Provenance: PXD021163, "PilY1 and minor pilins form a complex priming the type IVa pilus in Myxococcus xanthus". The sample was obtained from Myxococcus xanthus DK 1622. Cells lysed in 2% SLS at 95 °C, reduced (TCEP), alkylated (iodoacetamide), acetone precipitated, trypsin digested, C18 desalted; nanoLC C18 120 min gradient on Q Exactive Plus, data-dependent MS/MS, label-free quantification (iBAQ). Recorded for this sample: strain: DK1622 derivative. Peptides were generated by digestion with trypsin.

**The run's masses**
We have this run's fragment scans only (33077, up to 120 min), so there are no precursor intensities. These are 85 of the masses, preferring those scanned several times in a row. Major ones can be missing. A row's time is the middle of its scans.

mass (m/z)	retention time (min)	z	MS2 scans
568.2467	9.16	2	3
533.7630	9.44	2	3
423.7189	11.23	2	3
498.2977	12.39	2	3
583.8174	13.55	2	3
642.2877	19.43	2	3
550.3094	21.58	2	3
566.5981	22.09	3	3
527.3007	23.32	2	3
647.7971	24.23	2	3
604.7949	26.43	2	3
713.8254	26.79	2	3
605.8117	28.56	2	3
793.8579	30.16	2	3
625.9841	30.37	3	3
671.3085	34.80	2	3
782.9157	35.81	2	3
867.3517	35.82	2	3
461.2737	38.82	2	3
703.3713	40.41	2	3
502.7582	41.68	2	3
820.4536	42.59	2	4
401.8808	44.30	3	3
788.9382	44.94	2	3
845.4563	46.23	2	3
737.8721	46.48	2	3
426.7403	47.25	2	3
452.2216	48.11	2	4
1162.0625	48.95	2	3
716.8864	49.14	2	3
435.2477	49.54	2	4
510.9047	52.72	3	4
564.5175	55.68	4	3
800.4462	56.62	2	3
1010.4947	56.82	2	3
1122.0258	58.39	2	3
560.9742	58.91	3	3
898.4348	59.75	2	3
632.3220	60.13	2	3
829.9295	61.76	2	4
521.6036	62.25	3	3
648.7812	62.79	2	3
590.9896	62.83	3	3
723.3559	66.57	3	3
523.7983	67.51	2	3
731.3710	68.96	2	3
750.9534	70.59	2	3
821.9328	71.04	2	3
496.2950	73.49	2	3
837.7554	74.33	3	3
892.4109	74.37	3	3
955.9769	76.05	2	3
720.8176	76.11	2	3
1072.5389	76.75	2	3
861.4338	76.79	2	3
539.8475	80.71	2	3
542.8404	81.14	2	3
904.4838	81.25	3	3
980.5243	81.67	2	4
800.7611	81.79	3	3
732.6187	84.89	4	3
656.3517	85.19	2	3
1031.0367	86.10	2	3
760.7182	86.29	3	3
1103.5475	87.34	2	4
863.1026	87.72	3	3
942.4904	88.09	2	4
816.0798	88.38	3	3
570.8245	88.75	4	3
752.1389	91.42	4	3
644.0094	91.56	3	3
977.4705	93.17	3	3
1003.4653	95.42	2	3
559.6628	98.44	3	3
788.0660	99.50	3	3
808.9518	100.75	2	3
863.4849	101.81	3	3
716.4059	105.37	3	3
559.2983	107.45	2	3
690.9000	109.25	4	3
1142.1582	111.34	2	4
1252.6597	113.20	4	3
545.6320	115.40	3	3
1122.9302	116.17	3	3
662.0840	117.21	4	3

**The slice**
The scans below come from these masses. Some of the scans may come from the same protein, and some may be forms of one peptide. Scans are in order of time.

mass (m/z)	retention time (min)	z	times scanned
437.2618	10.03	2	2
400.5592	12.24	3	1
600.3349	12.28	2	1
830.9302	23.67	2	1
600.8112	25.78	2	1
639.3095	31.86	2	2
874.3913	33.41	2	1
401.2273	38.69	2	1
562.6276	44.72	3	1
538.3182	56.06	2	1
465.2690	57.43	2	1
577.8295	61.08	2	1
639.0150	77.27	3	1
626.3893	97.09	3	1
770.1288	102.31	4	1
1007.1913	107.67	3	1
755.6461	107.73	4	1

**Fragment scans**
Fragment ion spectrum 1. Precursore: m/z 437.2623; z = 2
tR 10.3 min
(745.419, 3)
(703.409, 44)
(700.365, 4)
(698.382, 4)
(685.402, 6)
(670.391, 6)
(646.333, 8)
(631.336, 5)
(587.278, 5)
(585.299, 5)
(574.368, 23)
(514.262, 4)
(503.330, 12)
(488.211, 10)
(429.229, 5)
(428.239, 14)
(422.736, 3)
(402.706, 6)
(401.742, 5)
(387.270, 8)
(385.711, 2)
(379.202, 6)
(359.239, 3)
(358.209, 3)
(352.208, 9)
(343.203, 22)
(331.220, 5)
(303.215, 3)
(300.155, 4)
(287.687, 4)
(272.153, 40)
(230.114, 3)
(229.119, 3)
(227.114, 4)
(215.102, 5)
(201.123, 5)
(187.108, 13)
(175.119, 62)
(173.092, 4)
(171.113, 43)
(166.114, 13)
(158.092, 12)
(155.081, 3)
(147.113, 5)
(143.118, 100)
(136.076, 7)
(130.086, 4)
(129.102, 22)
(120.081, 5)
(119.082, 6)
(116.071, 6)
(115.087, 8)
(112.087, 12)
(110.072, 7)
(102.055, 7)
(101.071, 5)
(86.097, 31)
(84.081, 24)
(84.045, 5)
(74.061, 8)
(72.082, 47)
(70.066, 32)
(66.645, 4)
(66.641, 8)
First choice: AVEASLKR
Conf.: firm, 99%
Other contenders: none close
Peak annotations:
  72.08 imm V
  84.05 imm E-H2O
  84.08 imm K-NH3
  86.10 imm L/I
  102.06 imm E
  112.09 imm R-NH3
  143.12 a2
  158.09 y1-NH3
  171.11 b2
  175.12 y1
  201.12 internal SL
  229.12 internal VE
  287.69 y5(2+)
  300.16 b3
  303.22 y2
  343.20 y6-H2O(2+)
  352.21 y6(2+)
  401.74 y7(2+)
  503.33 y4
  574.37 y5
  685.40 y6-H2O
  703.41 y6
Likely co-fragmented peptide: SREDVLR (2+, m/z 437.74): y3 387.27, b4 488.21, b5 587.28, y5 631.34, b6 700.37

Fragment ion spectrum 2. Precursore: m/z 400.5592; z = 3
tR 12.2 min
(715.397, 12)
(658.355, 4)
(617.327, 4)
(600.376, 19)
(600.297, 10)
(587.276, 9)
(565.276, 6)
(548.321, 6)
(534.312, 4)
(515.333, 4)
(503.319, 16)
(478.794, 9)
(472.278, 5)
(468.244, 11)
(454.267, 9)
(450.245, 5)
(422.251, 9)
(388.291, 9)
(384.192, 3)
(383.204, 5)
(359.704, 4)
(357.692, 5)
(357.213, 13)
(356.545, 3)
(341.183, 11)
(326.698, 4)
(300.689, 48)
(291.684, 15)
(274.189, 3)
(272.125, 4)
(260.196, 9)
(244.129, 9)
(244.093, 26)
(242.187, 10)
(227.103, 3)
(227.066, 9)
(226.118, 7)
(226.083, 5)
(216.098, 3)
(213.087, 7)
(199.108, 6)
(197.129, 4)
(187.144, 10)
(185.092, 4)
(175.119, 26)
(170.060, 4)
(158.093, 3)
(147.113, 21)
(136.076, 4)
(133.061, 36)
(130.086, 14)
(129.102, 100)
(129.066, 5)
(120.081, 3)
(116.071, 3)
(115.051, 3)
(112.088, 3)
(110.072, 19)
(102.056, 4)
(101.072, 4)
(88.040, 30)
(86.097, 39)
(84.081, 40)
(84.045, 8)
First choice: DQLKDPDKIK
Conf.: firm, 99%
Other contenders: none close
Peak annotations:
  84.05 imm Q-NH3
  84.08 imm K-NH3
  86.10 imm L/I
  88.04 a1
  101.07 imm Q
  129.10 y1-H2O
  130.09 y1-NH3
  147.11 y1
  185.09 internal DP-CO
  213.09 internal DP
  216.10 a2
  226.08 b2-H2O
  227.07 b2-NH3
  242.19 y2-H2O
  244.09 b2
  244.13 internal KD
  260.20 y2
  291.68 y5-H2O(2+)
  300.69 y5(2+)
  341.18 internal KDP
  357.21 internal LKD
  388.29 y3
  422.25 y7(2+)
  454.27 internal LKDP
  468.24 b4-NH3
  478.79 y8(2+)
  503.32 y4
  534.31 y9-NH3(2+)
  600.30 b5
  600.38 y5
  715.40 y6

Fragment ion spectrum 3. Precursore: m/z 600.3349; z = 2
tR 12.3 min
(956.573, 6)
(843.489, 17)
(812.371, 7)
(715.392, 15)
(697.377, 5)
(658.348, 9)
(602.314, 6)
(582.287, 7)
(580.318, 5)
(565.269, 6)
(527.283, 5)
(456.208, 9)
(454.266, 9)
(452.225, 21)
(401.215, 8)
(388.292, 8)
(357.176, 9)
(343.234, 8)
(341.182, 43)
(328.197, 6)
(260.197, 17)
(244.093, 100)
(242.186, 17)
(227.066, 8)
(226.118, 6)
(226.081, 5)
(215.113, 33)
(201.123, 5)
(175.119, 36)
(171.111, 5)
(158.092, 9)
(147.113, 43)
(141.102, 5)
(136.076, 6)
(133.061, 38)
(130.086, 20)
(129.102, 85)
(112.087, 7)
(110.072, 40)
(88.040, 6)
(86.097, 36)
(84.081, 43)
Same neutral mass as scan 2, in a different charge state and at about the same time. Recurring here: that scan's b2, y1, y2, y3 and y6.
First choice: DQLKDPDKIK
Conf.: firm, 99%
Other contenders: none close
Peak annotations:
  84.08 imm K-NH3
  86.10 imm L/I
  88.04 a1
  129.10 y1-H2O
  130.09 y1-NH3
  147.11 y1
  226.08 b2-H2O
  227.07 b2-NH3
  242.19 y2-H2O
  244.09 b2
  260.20 y2
  341.18 internal KDP
  357.18 b3
  388.29 y3
  454.27 internal LKDP
  456.21 internal KDPD
  527.28 b9(2+)
  582.29 b5-H2O
  697.38 y6-H2O
  715.39 y6
  812.37 b7
  843.49 y7
  956.57 y8

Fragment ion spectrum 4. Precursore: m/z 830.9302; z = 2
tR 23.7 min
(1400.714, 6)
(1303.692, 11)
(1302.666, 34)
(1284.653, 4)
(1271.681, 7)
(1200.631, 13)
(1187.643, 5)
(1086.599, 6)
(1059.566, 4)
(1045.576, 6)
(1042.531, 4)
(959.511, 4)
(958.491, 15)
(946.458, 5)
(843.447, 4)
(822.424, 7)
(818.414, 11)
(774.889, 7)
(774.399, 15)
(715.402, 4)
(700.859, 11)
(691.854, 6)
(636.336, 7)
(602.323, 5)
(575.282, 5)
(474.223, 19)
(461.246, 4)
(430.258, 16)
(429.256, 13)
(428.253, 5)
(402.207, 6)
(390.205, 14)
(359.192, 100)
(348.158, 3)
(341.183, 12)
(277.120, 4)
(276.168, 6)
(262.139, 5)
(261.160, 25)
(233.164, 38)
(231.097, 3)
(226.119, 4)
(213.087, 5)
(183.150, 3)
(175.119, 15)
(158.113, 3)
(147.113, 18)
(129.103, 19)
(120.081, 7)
First choice: IFEANKDQLKDPDK
Conf.: firm, 99%
Other contenders: none close
Peak annotations:
  120.08 imm F
  129.10 y1-H2O
  147.11 y1
  213.09 internal DP
  233.16 a2
  261.16 b2
  262.14 y2
  277.12 internal FE
  341.18 y3-H2O
  348.16 internal FEA
  359.19 y3
  390.21 b3
  461.25 b4
  474.22 y4
  575.28 b5
  602.32 y5
  636.34 y11(2+)
  691.85 b12-NH3(2+)
  700.86 y12(2+)
  715.40 y6
  774.40 y13(2+)
  818.41 b7
  822.42 precursor-NH3(2+)
  843.45 y7
  946.46 b8
  958.49 y8
  1042.53 b9-NH3
  1059.57 b9
  1086.60 y9
  1187.64 b10
  1200.63 y10
  1271.68 y11
  1284.65 b11-H2O
  1302.67 b11
  1400.71 y12

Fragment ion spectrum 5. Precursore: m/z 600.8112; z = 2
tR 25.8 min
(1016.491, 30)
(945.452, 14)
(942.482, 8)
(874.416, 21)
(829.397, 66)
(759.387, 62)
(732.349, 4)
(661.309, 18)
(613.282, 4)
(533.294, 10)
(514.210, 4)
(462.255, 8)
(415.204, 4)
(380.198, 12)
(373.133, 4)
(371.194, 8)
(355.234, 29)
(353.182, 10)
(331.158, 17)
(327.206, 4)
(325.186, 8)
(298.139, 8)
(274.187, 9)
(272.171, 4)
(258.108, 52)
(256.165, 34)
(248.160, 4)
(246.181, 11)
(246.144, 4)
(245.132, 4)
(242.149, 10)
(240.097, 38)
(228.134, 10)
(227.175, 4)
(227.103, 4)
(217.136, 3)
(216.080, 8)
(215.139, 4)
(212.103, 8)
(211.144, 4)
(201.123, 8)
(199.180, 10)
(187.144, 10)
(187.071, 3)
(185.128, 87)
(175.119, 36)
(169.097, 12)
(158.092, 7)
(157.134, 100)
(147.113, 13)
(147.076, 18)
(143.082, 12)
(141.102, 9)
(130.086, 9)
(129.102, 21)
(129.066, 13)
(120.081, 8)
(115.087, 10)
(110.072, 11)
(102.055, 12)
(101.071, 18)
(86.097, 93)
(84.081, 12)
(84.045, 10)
First choice: ALAADPEASEVK
Conf.: firm, 99%
Other contenders: none close
Peak annotations:
  84.05 imm E-H2O
  84.08 imm K-NH3
  86.10 imm L/I
  102.06 imm E
  115.09 internal AA-CO
  129.10 y1-H2O
  130.09 y1-NH3
  143.08 internal AA
  147.11 y1
  157.13 a2
  185.13 b2
  187.07 internal AD
  227.10 internal PE
  246.18 y2
  256.17 b3
  298.14 internal PEA
  327.21 b4
  371.19 y7-H2O(2+)
  380.20 y7(2+)
  462.26 y4
  533.29 y5
  613.28 internal PEASEV
  759.39 y7
  874.42 y8
  945.45 y9
  1016.49 y10
Likely co-fragmented peptide: EQLPAPC[Carbamidomethyl]TGAR (2+, m/z 600.30): y1 175.12, b2 258.11, y6 661.31, y7 732.35, y8 829.40, y9 942.48

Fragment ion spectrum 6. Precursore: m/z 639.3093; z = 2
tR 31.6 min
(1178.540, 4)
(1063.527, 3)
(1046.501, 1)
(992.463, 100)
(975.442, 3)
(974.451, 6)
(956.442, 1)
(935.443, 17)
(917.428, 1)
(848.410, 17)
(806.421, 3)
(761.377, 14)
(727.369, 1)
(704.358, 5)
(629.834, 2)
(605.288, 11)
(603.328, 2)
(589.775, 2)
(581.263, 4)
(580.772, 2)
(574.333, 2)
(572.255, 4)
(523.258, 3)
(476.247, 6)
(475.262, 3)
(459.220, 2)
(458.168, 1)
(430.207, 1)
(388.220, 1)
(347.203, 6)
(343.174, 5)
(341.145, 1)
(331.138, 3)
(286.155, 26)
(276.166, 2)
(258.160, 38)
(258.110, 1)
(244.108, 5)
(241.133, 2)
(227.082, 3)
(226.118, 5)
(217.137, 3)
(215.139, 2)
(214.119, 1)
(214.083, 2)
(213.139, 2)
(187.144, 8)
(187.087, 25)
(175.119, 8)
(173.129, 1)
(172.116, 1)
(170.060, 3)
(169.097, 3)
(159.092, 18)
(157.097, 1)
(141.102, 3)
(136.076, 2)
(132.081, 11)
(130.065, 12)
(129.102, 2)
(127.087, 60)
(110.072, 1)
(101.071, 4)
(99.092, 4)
First choice: VWGSSGVEEATR
Conf.: firm, 99%
Other contenders: none close
Peak annotations:
  129.10 internal GV-CO
  157.10 internal GV
  159.09 imm W
  175.12 y1
  244.11 internal WG
  258.16 a2
  276.17 y2
  286.16 b2
  331.14 internal WGS
  343.17 b3
  347.20 y3
  430.21 b4
  459.22 y4-NH3
  476.25 y4
  580.77 y11-H2O(2+)
  581.26 y11-NH3(2+)
  589.78 y11(2+)
  605.29 y5
  704.36 y6
  761.38 y7
  848.41 y8
  917.43 y9-H2O
  935.44 y9
  974.45 y10-H2O
  975.44 y10-NH3
  992.46 y10
  1178.54 y11

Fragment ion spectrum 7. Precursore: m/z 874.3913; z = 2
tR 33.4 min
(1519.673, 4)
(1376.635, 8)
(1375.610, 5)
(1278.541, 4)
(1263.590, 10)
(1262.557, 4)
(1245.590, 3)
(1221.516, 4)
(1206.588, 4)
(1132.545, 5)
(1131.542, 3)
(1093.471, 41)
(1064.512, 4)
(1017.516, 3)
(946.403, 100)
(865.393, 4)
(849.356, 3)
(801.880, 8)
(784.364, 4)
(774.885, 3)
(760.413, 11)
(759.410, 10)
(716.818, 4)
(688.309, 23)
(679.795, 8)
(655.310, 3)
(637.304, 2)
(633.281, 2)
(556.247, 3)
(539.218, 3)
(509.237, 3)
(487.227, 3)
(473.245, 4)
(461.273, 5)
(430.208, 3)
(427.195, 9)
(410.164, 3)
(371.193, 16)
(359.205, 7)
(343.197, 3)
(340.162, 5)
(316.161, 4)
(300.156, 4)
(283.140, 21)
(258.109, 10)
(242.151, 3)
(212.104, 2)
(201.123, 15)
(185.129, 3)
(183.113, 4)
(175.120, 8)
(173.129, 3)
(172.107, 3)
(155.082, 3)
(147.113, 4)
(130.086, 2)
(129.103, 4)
First choice: EVSGPGQFPSEC[Carbamidomethyl]NPSR
Conf.: firm, 99%
Other contenders: none close
Peak annotations:
  155.08 internal GP
  175.12 y1
  201.12 a2
  212.10 internal NP
  283.14 internal PGQ
  340.16 internal GPGQ
  359.21 y3
  430.21 internal PGQF
  473.25 y4
  509.24 b6-H2O
  633.28 y5
  637.30 b7-H2O
  655.31 b7
  679.80 y12-NH3(2+)
  688.31 y12(2+)
  716.82 y13(2+)
  784.36 b8-H2O
  849.36 y7
  865.39 precursor-H2O(2+)
  946.40 y8
  1093.47 y9
  1221.52 y10
  1278.54 y11
  1375.61 y12
  1519.67 y14

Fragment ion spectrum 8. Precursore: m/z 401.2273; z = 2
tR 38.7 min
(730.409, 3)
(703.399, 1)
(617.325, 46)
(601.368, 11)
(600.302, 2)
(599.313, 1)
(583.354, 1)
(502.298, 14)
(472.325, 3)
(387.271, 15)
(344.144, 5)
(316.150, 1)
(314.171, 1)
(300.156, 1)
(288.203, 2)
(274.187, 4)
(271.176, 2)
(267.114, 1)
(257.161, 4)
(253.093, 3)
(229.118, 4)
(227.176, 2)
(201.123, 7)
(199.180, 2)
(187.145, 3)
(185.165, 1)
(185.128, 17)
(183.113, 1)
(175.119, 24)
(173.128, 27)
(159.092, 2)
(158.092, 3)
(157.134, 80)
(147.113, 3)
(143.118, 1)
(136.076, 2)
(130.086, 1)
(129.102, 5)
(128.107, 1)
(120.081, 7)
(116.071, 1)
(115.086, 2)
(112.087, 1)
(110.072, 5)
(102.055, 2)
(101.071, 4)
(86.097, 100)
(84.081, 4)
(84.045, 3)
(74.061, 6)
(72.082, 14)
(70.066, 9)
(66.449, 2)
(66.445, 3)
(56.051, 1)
First choice: ALDDLVR
Conf.: firm, 99%
Other contenders: none close
Peak annotations:
  72.08 imm V
  86.10 imm L/I
  112.09 imm R-NH3
  157.13 a2
  158.09 y1-NH3
  175.12 y1
  185.13 b2
  201.12 internal LD-CO
  229.12 internal LD
  257.16 y2-NH3
  274.19 y2
  300.16 b3
  344.14 internal LDD
  387.27 y3
  502.30 y4
  599.31 y5-H2O
  600.30 y5-NH3
  617.33 y5
  730.41 y6

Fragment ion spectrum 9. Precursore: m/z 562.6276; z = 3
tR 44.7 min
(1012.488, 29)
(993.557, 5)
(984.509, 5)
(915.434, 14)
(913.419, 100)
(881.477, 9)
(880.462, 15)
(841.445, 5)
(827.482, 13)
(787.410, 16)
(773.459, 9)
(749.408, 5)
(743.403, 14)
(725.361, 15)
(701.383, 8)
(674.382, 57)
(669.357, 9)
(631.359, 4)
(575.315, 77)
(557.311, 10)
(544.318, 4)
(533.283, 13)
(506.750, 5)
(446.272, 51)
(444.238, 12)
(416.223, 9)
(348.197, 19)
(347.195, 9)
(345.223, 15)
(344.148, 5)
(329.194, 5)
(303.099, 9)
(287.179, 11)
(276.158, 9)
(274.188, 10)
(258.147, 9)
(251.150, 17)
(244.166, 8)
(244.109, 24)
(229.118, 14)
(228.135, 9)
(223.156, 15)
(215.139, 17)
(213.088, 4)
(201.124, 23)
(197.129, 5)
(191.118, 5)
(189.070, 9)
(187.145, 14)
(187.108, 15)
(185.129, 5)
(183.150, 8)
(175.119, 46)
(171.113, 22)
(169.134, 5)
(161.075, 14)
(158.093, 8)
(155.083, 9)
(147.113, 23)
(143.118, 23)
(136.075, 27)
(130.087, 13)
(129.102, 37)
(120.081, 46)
First choice: GMVRPGAEDVVETAVR
Conf.: firm, 99%
Other contenders: none close
Peak annotations:
  143.12 internal AV-CO
  155.08 internal PG
  158.09 y1-NH3
  161.08 a2
  171.11 internal AV
  175.12 y1
  189.07 b2
  201.12 internal VE-CO
  229.12 internal VE
  274.19 y2
  344.15 internal EDV
  345.22 y3
  444.24 b4
  446.27 y4
  506.75 b10(2+)
  557.31 y5-H2O
  575.32 y5
  669.36 b7
  674.38 y6
  749.41 y14(2+)
  773.46 y7
  913.42 b9
  1012.49 b10

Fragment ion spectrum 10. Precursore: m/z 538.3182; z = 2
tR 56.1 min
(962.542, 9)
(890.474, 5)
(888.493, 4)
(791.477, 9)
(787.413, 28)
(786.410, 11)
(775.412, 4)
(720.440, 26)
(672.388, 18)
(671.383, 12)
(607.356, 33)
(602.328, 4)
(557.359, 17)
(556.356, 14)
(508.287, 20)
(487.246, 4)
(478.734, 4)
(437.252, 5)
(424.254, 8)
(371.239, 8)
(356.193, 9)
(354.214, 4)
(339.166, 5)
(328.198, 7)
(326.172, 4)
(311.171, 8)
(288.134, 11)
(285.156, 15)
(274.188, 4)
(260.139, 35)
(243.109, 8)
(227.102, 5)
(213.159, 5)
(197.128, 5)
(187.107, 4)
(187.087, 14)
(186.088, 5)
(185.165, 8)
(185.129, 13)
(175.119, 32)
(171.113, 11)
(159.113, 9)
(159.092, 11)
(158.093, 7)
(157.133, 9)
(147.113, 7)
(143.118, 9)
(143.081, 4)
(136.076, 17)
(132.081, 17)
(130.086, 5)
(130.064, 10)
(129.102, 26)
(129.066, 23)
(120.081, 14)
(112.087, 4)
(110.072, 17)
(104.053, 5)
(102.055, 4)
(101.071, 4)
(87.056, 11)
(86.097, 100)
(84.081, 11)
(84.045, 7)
First choice: LGNALVAYVR
Conf.: firm, 99%
Other contenders: none close
Peak annotations:
  86.10 imm L/I
  87.06 imm N
  112.09 imm R-NH3
  136.08 imm Y
  143.12 a2
  157.13 internal AL-CO
  158.09 y1-NH3
  171.11 b2
  175.12 y1
  185.13 internal AL
  185.17 internal LV-CO
  186.09 internal NA
  213.16 internal LV
  243.11 internal GNA
  274.19 y2
  285.16 b3
  328.20 a4
  339.17 b4-NH3
  356.19 b4
  437.25 y3
  508.29 y4
  607.36 y5
  720.44 y6
  791.48 y7
  888.49 y8-NH3
  962.54 y9

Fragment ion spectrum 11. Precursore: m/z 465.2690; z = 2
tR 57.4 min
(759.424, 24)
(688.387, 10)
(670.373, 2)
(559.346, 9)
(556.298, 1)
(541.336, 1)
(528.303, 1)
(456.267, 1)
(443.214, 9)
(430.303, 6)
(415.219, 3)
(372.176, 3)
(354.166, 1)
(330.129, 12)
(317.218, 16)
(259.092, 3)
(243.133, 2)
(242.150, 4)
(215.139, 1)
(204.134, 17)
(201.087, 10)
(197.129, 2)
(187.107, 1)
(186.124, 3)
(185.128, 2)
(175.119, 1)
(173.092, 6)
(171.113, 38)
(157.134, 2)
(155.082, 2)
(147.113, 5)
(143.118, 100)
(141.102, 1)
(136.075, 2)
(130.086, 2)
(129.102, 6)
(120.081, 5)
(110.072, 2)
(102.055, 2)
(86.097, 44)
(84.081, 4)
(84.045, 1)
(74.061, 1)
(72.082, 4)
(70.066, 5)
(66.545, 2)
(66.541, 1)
First choice: GLAEEILGK
Conf.: firm, 99%
Other contenders: none close
Peak annotations:
  84.05 imm E-H2O
  84.08 imm K-NH3
  86.10 imm L/I
  102.06 imm E
  129.10 y1-H2O
  130.09 y1-NH3
  143.12 a2
  147.11 y1
  157.13 internal LA-CO
  171.11 b2
  173.09 internal AE-CO
  185.13 internal LA
  186.12 y2-H2O
  187.11 y2-NH3
  201.09 internal AE
  204.13 y2
  215.14 internal EI-CO
  242.15 b3
  243.13 internal EI
  259.09 internal EE
  317.22 y3
  330.13 internal AEE
  354.17 internal EEI-H2O
  372.18 internal EEI
  430.30 y4
  443.21 internal LAEE
  456.27 precursor-H2O(2+)
  541.34 y5-H2O
  559.35 y5
  670.37 y6-H2O
  688.39 y6
  759.42 y7

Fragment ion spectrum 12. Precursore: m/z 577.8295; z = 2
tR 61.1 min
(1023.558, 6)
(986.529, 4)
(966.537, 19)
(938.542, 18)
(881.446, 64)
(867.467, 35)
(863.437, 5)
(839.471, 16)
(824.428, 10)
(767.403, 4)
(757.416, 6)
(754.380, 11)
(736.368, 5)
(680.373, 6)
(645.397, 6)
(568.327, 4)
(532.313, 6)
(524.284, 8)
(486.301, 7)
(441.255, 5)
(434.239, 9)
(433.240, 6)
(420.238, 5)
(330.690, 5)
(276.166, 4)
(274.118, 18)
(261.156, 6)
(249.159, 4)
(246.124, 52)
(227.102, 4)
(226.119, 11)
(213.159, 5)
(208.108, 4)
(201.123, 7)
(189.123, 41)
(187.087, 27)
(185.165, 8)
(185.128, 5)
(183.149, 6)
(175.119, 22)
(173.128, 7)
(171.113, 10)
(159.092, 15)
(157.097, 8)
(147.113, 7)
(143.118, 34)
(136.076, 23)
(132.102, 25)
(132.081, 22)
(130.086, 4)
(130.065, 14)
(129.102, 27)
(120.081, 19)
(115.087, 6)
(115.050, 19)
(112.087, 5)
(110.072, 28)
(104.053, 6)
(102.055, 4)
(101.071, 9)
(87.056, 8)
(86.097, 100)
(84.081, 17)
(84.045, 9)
First choice: GLNRPESLVGL
Conf.: firm, 99%
Other contenders: none close
Peak annotations:
  84.05 imm E-H2O
  86.10 imm L/I
  87.06 imm N
  102.06 imm E
  112.09 imm R-NH3
  132.10 y1
  143.12 a2
  171.11 b2
  189.12 y2
  434.24 b8(2+)
  441.26 b4
  736.37 b7-H2O
  754.38 b7
  839.47 a8
  867.47 b8
  938.54 a9
  966.54 b9
  1023.56 b10

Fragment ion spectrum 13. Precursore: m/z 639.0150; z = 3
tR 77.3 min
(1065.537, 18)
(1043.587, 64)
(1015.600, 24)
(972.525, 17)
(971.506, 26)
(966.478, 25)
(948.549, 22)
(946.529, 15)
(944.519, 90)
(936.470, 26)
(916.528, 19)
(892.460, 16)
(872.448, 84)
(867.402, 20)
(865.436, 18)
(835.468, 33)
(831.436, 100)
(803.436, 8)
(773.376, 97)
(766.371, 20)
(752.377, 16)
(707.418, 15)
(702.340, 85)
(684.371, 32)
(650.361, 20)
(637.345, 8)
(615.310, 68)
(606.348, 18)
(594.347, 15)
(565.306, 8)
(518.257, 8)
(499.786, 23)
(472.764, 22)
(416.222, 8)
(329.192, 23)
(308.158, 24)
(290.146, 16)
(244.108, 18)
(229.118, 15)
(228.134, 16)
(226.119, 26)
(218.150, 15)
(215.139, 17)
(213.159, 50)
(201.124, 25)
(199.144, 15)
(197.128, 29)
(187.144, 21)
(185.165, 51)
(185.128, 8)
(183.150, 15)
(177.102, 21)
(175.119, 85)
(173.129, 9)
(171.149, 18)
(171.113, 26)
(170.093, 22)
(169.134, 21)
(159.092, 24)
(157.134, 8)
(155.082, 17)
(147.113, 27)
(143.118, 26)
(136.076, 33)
First choice: LRDEVAFLVVASPVEDR
Conf.: firm, 99%
Other contenders: none close
Peak annotations:
  143.12 internal VA-CO
  169.13 internal PV-CO
  171.11 internal VA
  171.15 internal VV-CO
  175.12 y1
  185.17 internal LV-CO
  197.13 internal PV
  199.14 internal VV
  201.12 internal EV-CO
  213.16 internal LV
  229.12 internal EV
  290.15 y2
  308.16 y5(2+)
  416.22 b7(2+)
  472.76 b8(2+)
  518.26 y4
  615.31 y5
  684.37 b6
  702.34 y6
  773.38 y7
  803.44 a7
  831.44 b7
  872.45 y8
  916.53 a8
  944.52 b8
  1015.60 a9
  1043.59 b9

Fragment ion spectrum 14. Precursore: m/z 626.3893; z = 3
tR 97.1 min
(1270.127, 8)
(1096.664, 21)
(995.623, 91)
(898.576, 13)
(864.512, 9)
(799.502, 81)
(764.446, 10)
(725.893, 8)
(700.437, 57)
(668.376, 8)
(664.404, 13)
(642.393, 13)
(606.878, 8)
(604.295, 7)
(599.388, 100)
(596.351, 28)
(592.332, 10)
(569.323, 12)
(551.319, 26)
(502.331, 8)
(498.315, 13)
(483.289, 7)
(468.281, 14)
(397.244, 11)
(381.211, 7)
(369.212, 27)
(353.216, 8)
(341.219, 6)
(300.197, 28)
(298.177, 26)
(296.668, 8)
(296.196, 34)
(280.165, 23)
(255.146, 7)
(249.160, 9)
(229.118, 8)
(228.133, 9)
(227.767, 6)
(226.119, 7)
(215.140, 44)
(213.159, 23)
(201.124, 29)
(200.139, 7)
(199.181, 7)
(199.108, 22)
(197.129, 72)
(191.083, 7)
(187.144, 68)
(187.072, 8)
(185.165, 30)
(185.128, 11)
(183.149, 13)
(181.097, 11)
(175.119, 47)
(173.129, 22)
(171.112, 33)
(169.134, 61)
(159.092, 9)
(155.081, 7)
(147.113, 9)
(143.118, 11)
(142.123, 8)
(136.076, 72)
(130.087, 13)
First choice: LTVPTVAVTPVVTPILTR
Conf.: firm, 99%
Other contenders: none close
Peak annotations:
  143.12 internal VA-CO
  171.11 internal VA
  173.13 internal TV-CO
  175.12 y1
  181.10 internal PT-H2O
  187.14 a2
  197.13 b2-H2O
  199.11 internal PT
  201.12 internal TV
  215.14 b2
  280.17 internal TVP-H2O
  296.20 b3-H2O
  298.18 internal TVP
  300.20 y5(2+)
  369.21 internal PTVA
  397.24 internal VPTV
  468.28 internal PTVAV
  498.32 y9(2+)
  502.33 y4
  599.39 y5
  664.40 b7-H2O
  700.44 y6
  799.50 y7
  864.51 b9-H2O
  898.58 y8
  995.62 y9
  1096.66 y10

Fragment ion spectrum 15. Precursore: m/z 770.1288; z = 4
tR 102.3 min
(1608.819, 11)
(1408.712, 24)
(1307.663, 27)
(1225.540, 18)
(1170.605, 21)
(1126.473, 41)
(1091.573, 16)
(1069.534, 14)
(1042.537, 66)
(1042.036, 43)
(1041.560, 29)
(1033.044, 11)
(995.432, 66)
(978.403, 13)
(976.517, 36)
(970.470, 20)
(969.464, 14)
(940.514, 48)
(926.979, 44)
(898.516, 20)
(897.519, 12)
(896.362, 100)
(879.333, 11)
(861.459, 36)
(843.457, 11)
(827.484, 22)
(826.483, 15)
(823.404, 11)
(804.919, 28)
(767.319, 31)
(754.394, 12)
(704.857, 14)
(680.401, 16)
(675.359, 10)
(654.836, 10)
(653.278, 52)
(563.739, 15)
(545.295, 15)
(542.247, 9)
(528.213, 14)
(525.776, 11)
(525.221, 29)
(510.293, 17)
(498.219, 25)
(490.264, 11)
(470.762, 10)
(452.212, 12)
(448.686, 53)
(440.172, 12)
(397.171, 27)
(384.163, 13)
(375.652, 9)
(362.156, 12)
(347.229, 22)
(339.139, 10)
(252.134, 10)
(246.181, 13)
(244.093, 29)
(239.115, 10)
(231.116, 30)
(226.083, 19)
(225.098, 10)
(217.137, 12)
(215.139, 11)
First choice: HSNWQNEVMVMLTVTHETPYGLYTVK
Conf.: firm, 99%
Other contenders: none close
Peak annotations:
  215.14 internal LT
  225.10 b2
  226.08 internal NE-H2O
  231.12 internal VM
  239.12 internal TH
  244.09 internal NE
  246.18 y2
  339.14 b3
  347.23 y3
  362.16 internal MVM
  375.65 b6-NH3(2+)
  384.16 b6(2+)
  440.17 b7-NH3(2+)
  448.69 b7(2+)
  470.76 y8(2+)
  498.22 b8(2+)
  510.29 y4
  525.22 b4
  563.74 b9(2+)
  653.28 b5
  680.40 y6
  704.86 y12(2+)
  754.39 y13(2+)
  767.32 b6
  804.92 y14(2+)
  843.46 y7
  861.46 y15(2+)
  879.33 b7-NH3
  896.36 b7
  926.98 y16(2+)
  940.51 y8
  976.52 y17(2+)
  978.40 b8-NH3
  995.43 b8
  1041.56 y9
  1042.04 y18(2+)
  1042.54 y18(2+) isotope
  1091.57 y19(2+)
  1126.47 b9
  1170.61 y10
  1225.54 b10
  1307.66 y11
  1408.71 y12
  1608.82 y14

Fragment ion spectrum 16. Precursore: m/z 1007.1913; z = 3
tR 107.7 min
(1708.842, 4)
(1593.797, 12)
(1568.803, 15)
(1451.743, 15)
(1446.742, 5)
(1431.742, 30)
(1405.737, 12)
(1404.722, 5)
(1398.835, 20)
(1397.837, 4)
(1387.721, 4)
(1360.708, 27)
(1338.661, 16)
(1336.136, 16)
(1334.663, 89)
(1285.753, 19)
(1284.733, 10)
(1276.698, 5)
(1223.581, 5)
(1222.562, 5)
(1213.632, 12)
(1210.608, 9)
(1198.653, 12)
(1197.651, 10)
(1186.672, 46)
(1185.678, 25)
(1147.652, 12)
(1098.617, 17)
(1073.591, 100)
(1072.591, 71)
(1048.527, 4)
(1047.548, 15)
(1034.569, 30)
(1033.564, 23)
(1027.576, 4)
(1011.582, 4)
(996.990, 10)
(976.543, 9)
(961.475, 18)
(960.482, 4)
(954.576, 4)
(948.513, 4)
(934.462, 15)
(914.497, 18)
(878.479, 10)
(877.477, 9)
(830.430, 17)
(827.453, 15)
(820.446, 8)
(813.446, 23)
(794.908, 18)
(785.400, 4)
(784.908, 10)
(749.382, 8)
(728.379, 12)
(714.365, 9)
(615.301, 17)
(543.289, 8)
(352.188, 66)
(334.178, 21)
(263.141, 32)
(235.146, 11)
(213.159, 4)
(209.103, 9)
First choice: RLGTDYIDLYQLHAFDALTPVEEALR
Conf.: firm, 99%
Other contenders: none close
Peak annotations:
  263.14 b5-H2O(2+)
  543.29 b5
  784.91 y14(2+)
  794.91 b13(2+)
  813.45 y7
  830.43 b14(2+)
  914.50 y8
  934.46 b8
  961.48 b16(2+)
  996.99 b17(2+)
  1027.58 y9
  1047.55 b9
  1098.62 y10
  1210.61 b10
  1213.63 y11
  1338.66 b11
  1360.71 y12
  1431.74 y13
  1451.74 b12
  1568.80 y14
Likely co-fragmented peptide: ALDTDVLVLPGVGAFGAAVAR (2+, m/z 1006.57): b6 615.30, b7 728.38, b8 827.45, y12 1072.59, y13 1185.68, y14 1284.73

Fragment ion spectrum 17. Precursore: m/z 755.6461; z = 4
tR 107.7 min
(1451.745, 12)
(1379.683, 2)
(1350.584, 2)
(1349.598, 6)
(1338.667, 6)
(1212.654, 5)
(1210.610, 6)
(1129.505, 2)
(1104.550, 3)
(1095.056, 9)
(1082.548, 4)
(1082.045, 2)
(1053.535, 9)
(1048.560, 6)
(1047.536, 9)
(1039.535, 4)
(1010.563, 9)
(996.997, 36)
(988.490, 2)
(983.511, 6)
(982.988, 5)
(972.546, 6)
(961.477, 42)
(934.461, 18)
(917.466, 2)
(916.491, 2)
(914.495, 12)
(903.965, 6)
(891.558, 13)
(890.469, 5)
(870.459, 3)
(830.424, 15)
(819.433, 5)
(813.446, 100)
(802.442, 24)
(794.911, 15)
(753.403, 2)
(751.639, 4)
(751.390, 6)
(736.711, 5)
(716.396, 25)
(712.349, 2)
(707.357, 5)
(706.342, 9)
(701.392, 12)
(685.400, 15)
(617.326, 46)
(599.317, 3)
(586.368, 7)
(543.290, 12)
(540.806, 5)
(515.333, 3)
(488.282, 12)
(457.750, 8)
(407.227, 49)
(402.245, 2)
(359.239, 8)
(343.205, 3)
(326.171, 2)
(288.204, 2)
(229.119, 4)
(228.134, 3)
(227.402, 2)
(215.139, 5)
The same neutral mass as scan 16, at another charge and at about the same time. Recurring here: that scan's b11, b12, b13(2+), b14(2+), b16(2+), b17(2+), y7 and y8.
First choice: RLGTDYIDLYQLHAFDALTPVEEALR
Conf.: firm, 99%
Other contenders: none close
Peak annotations:
  215.14 internal LT
  229.12 internal ID
  288.20 y2
  326.17 internal PVE
  359.24 y3
  407.23 y7(2+)
  457.75 y8(2+)
  488.28 y4
  540.81 y10-H2O(2+)
  543.29 b5
  599.32 y5-H2O
  617.33 y5
  716.40 y6
  751.39 precursor-NH3(4+)
  751.64 precursor-NH3(4+) isotope
  794.91 b13(2+)
  813.45 y7
  819.43 b7
  830.42 b14(2+)
  903.97 b15(2+)
  914.50 y8
  917.47 y24(3+)
  934.46 b8
  961.48 b16(2+)
  988.49 b17-NH3(2+)
  997.00 b17(2+)
  1010.56 y9-NH3
  1047.54 b9
  1053.54 b18(2+)
  1095.06 b19-H2O(2+)
  1210.61 b10
  1338.67 b11
  1451.75 b12
Likely co-fragmented peptide: STWNFHLGGEYGITDALQVR (3+, m/z 755.38): y3 402.25, y4 515.33, y5 586.37, y6 701.39, y7 802.44, y9 972.55, b10 1129.51, b12 1349.60

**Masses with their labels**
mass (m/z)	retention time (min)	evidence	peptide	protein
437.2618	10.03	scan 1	AVEASLKR	Oxidoreductase, aldo/keto reductase family (Q1CWR7)
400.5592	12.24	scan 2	DQLKDPDKIK	Potassium binding protein Kbp (Q1D152)
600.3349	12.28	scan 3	DQLKDPDKIK	Potassium binding protein Kbp (Q1D152)
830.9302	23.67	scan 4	IFEANKDQLKDPDK	Potassium binding protein Kbp (Q1D152)
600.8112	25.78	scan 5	ALAADPEASEVK	Uncharacterized protein (Q1DE56)
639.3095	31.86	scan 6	VWGSSGVEEATR	Oxidoreductase, aldo/keto reductase family (Q1CWR7)
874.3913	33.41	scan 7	EVSGPGQFPSEC[Carbamidomethyl]NPSR	Uncharacterized protein (Q1DE56)
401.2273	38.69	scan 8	ALDDLVR	Oxidoreductase, aldo/keto reductase family (Q1CWR7)
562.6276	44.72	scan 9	GMVRPGAEDVVETAVR	Uncharacterized protein (Q1DE56)
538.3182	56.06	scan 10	LGNALVAYVR	Uncharacterized protein (Q1DE56)
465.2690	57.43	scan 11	GLAEEILGK	Oxidoreductase, aldo/keto reductase family (Q1CWR7)
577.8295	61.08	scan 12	GLNRPESLVGL	Uncharacterized protein (Q1DE56)
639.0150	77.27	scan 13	LRDEVAFLVVASPVEDR	Uncharacterized protein (Q1DE56)
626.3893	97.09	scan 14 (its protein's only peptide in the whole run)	LTVPTVAVTPVVTPILTR	Transcriptional regulator, LysR family (Q1CVY8) (rests on one peptide)
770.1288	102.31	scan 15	HSNWQNEVMVMLTVTHETPYGLYTVK	Potassium binding protein Kbp (Q1D152)
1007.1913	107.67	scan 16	RLGTDYIDLYQLHAFDALTPVEEALR	Oxidoreductase, aldo/keto reductase family (Q1CWR7)
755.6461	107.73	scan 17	RLGTDYIDLYQLHAFDALTPVEEALR	Oxidoreductase, aldo/keto reductase family (Q1CWR7)

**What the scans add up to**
- Scans 1, 6, 8, 11, 16 and 17: 5 peptides of Oxidoreductase, aldo/keto reductase family (MXAN_7043, Q1CWR7). These scans cover residues 34-45, 67-75 and 111-150 of its 348 residues.
- Scans 2, 3, 4 and 15: 3 peptides of Potassium binding protein Kbp (MXAN_5478, Q1D152). These scans cover residues 9-34 and 56-71 of its 86 residues.
- Scans 5, 7, 9, 10, 12 and 13: 6 peptides of Uncharacterized protein (MXAN_0804, Q1DE56). These scans cover residues 88-99, 218-227, 249-265, 405-420, 583-598 and 620-630 of its 630 residues.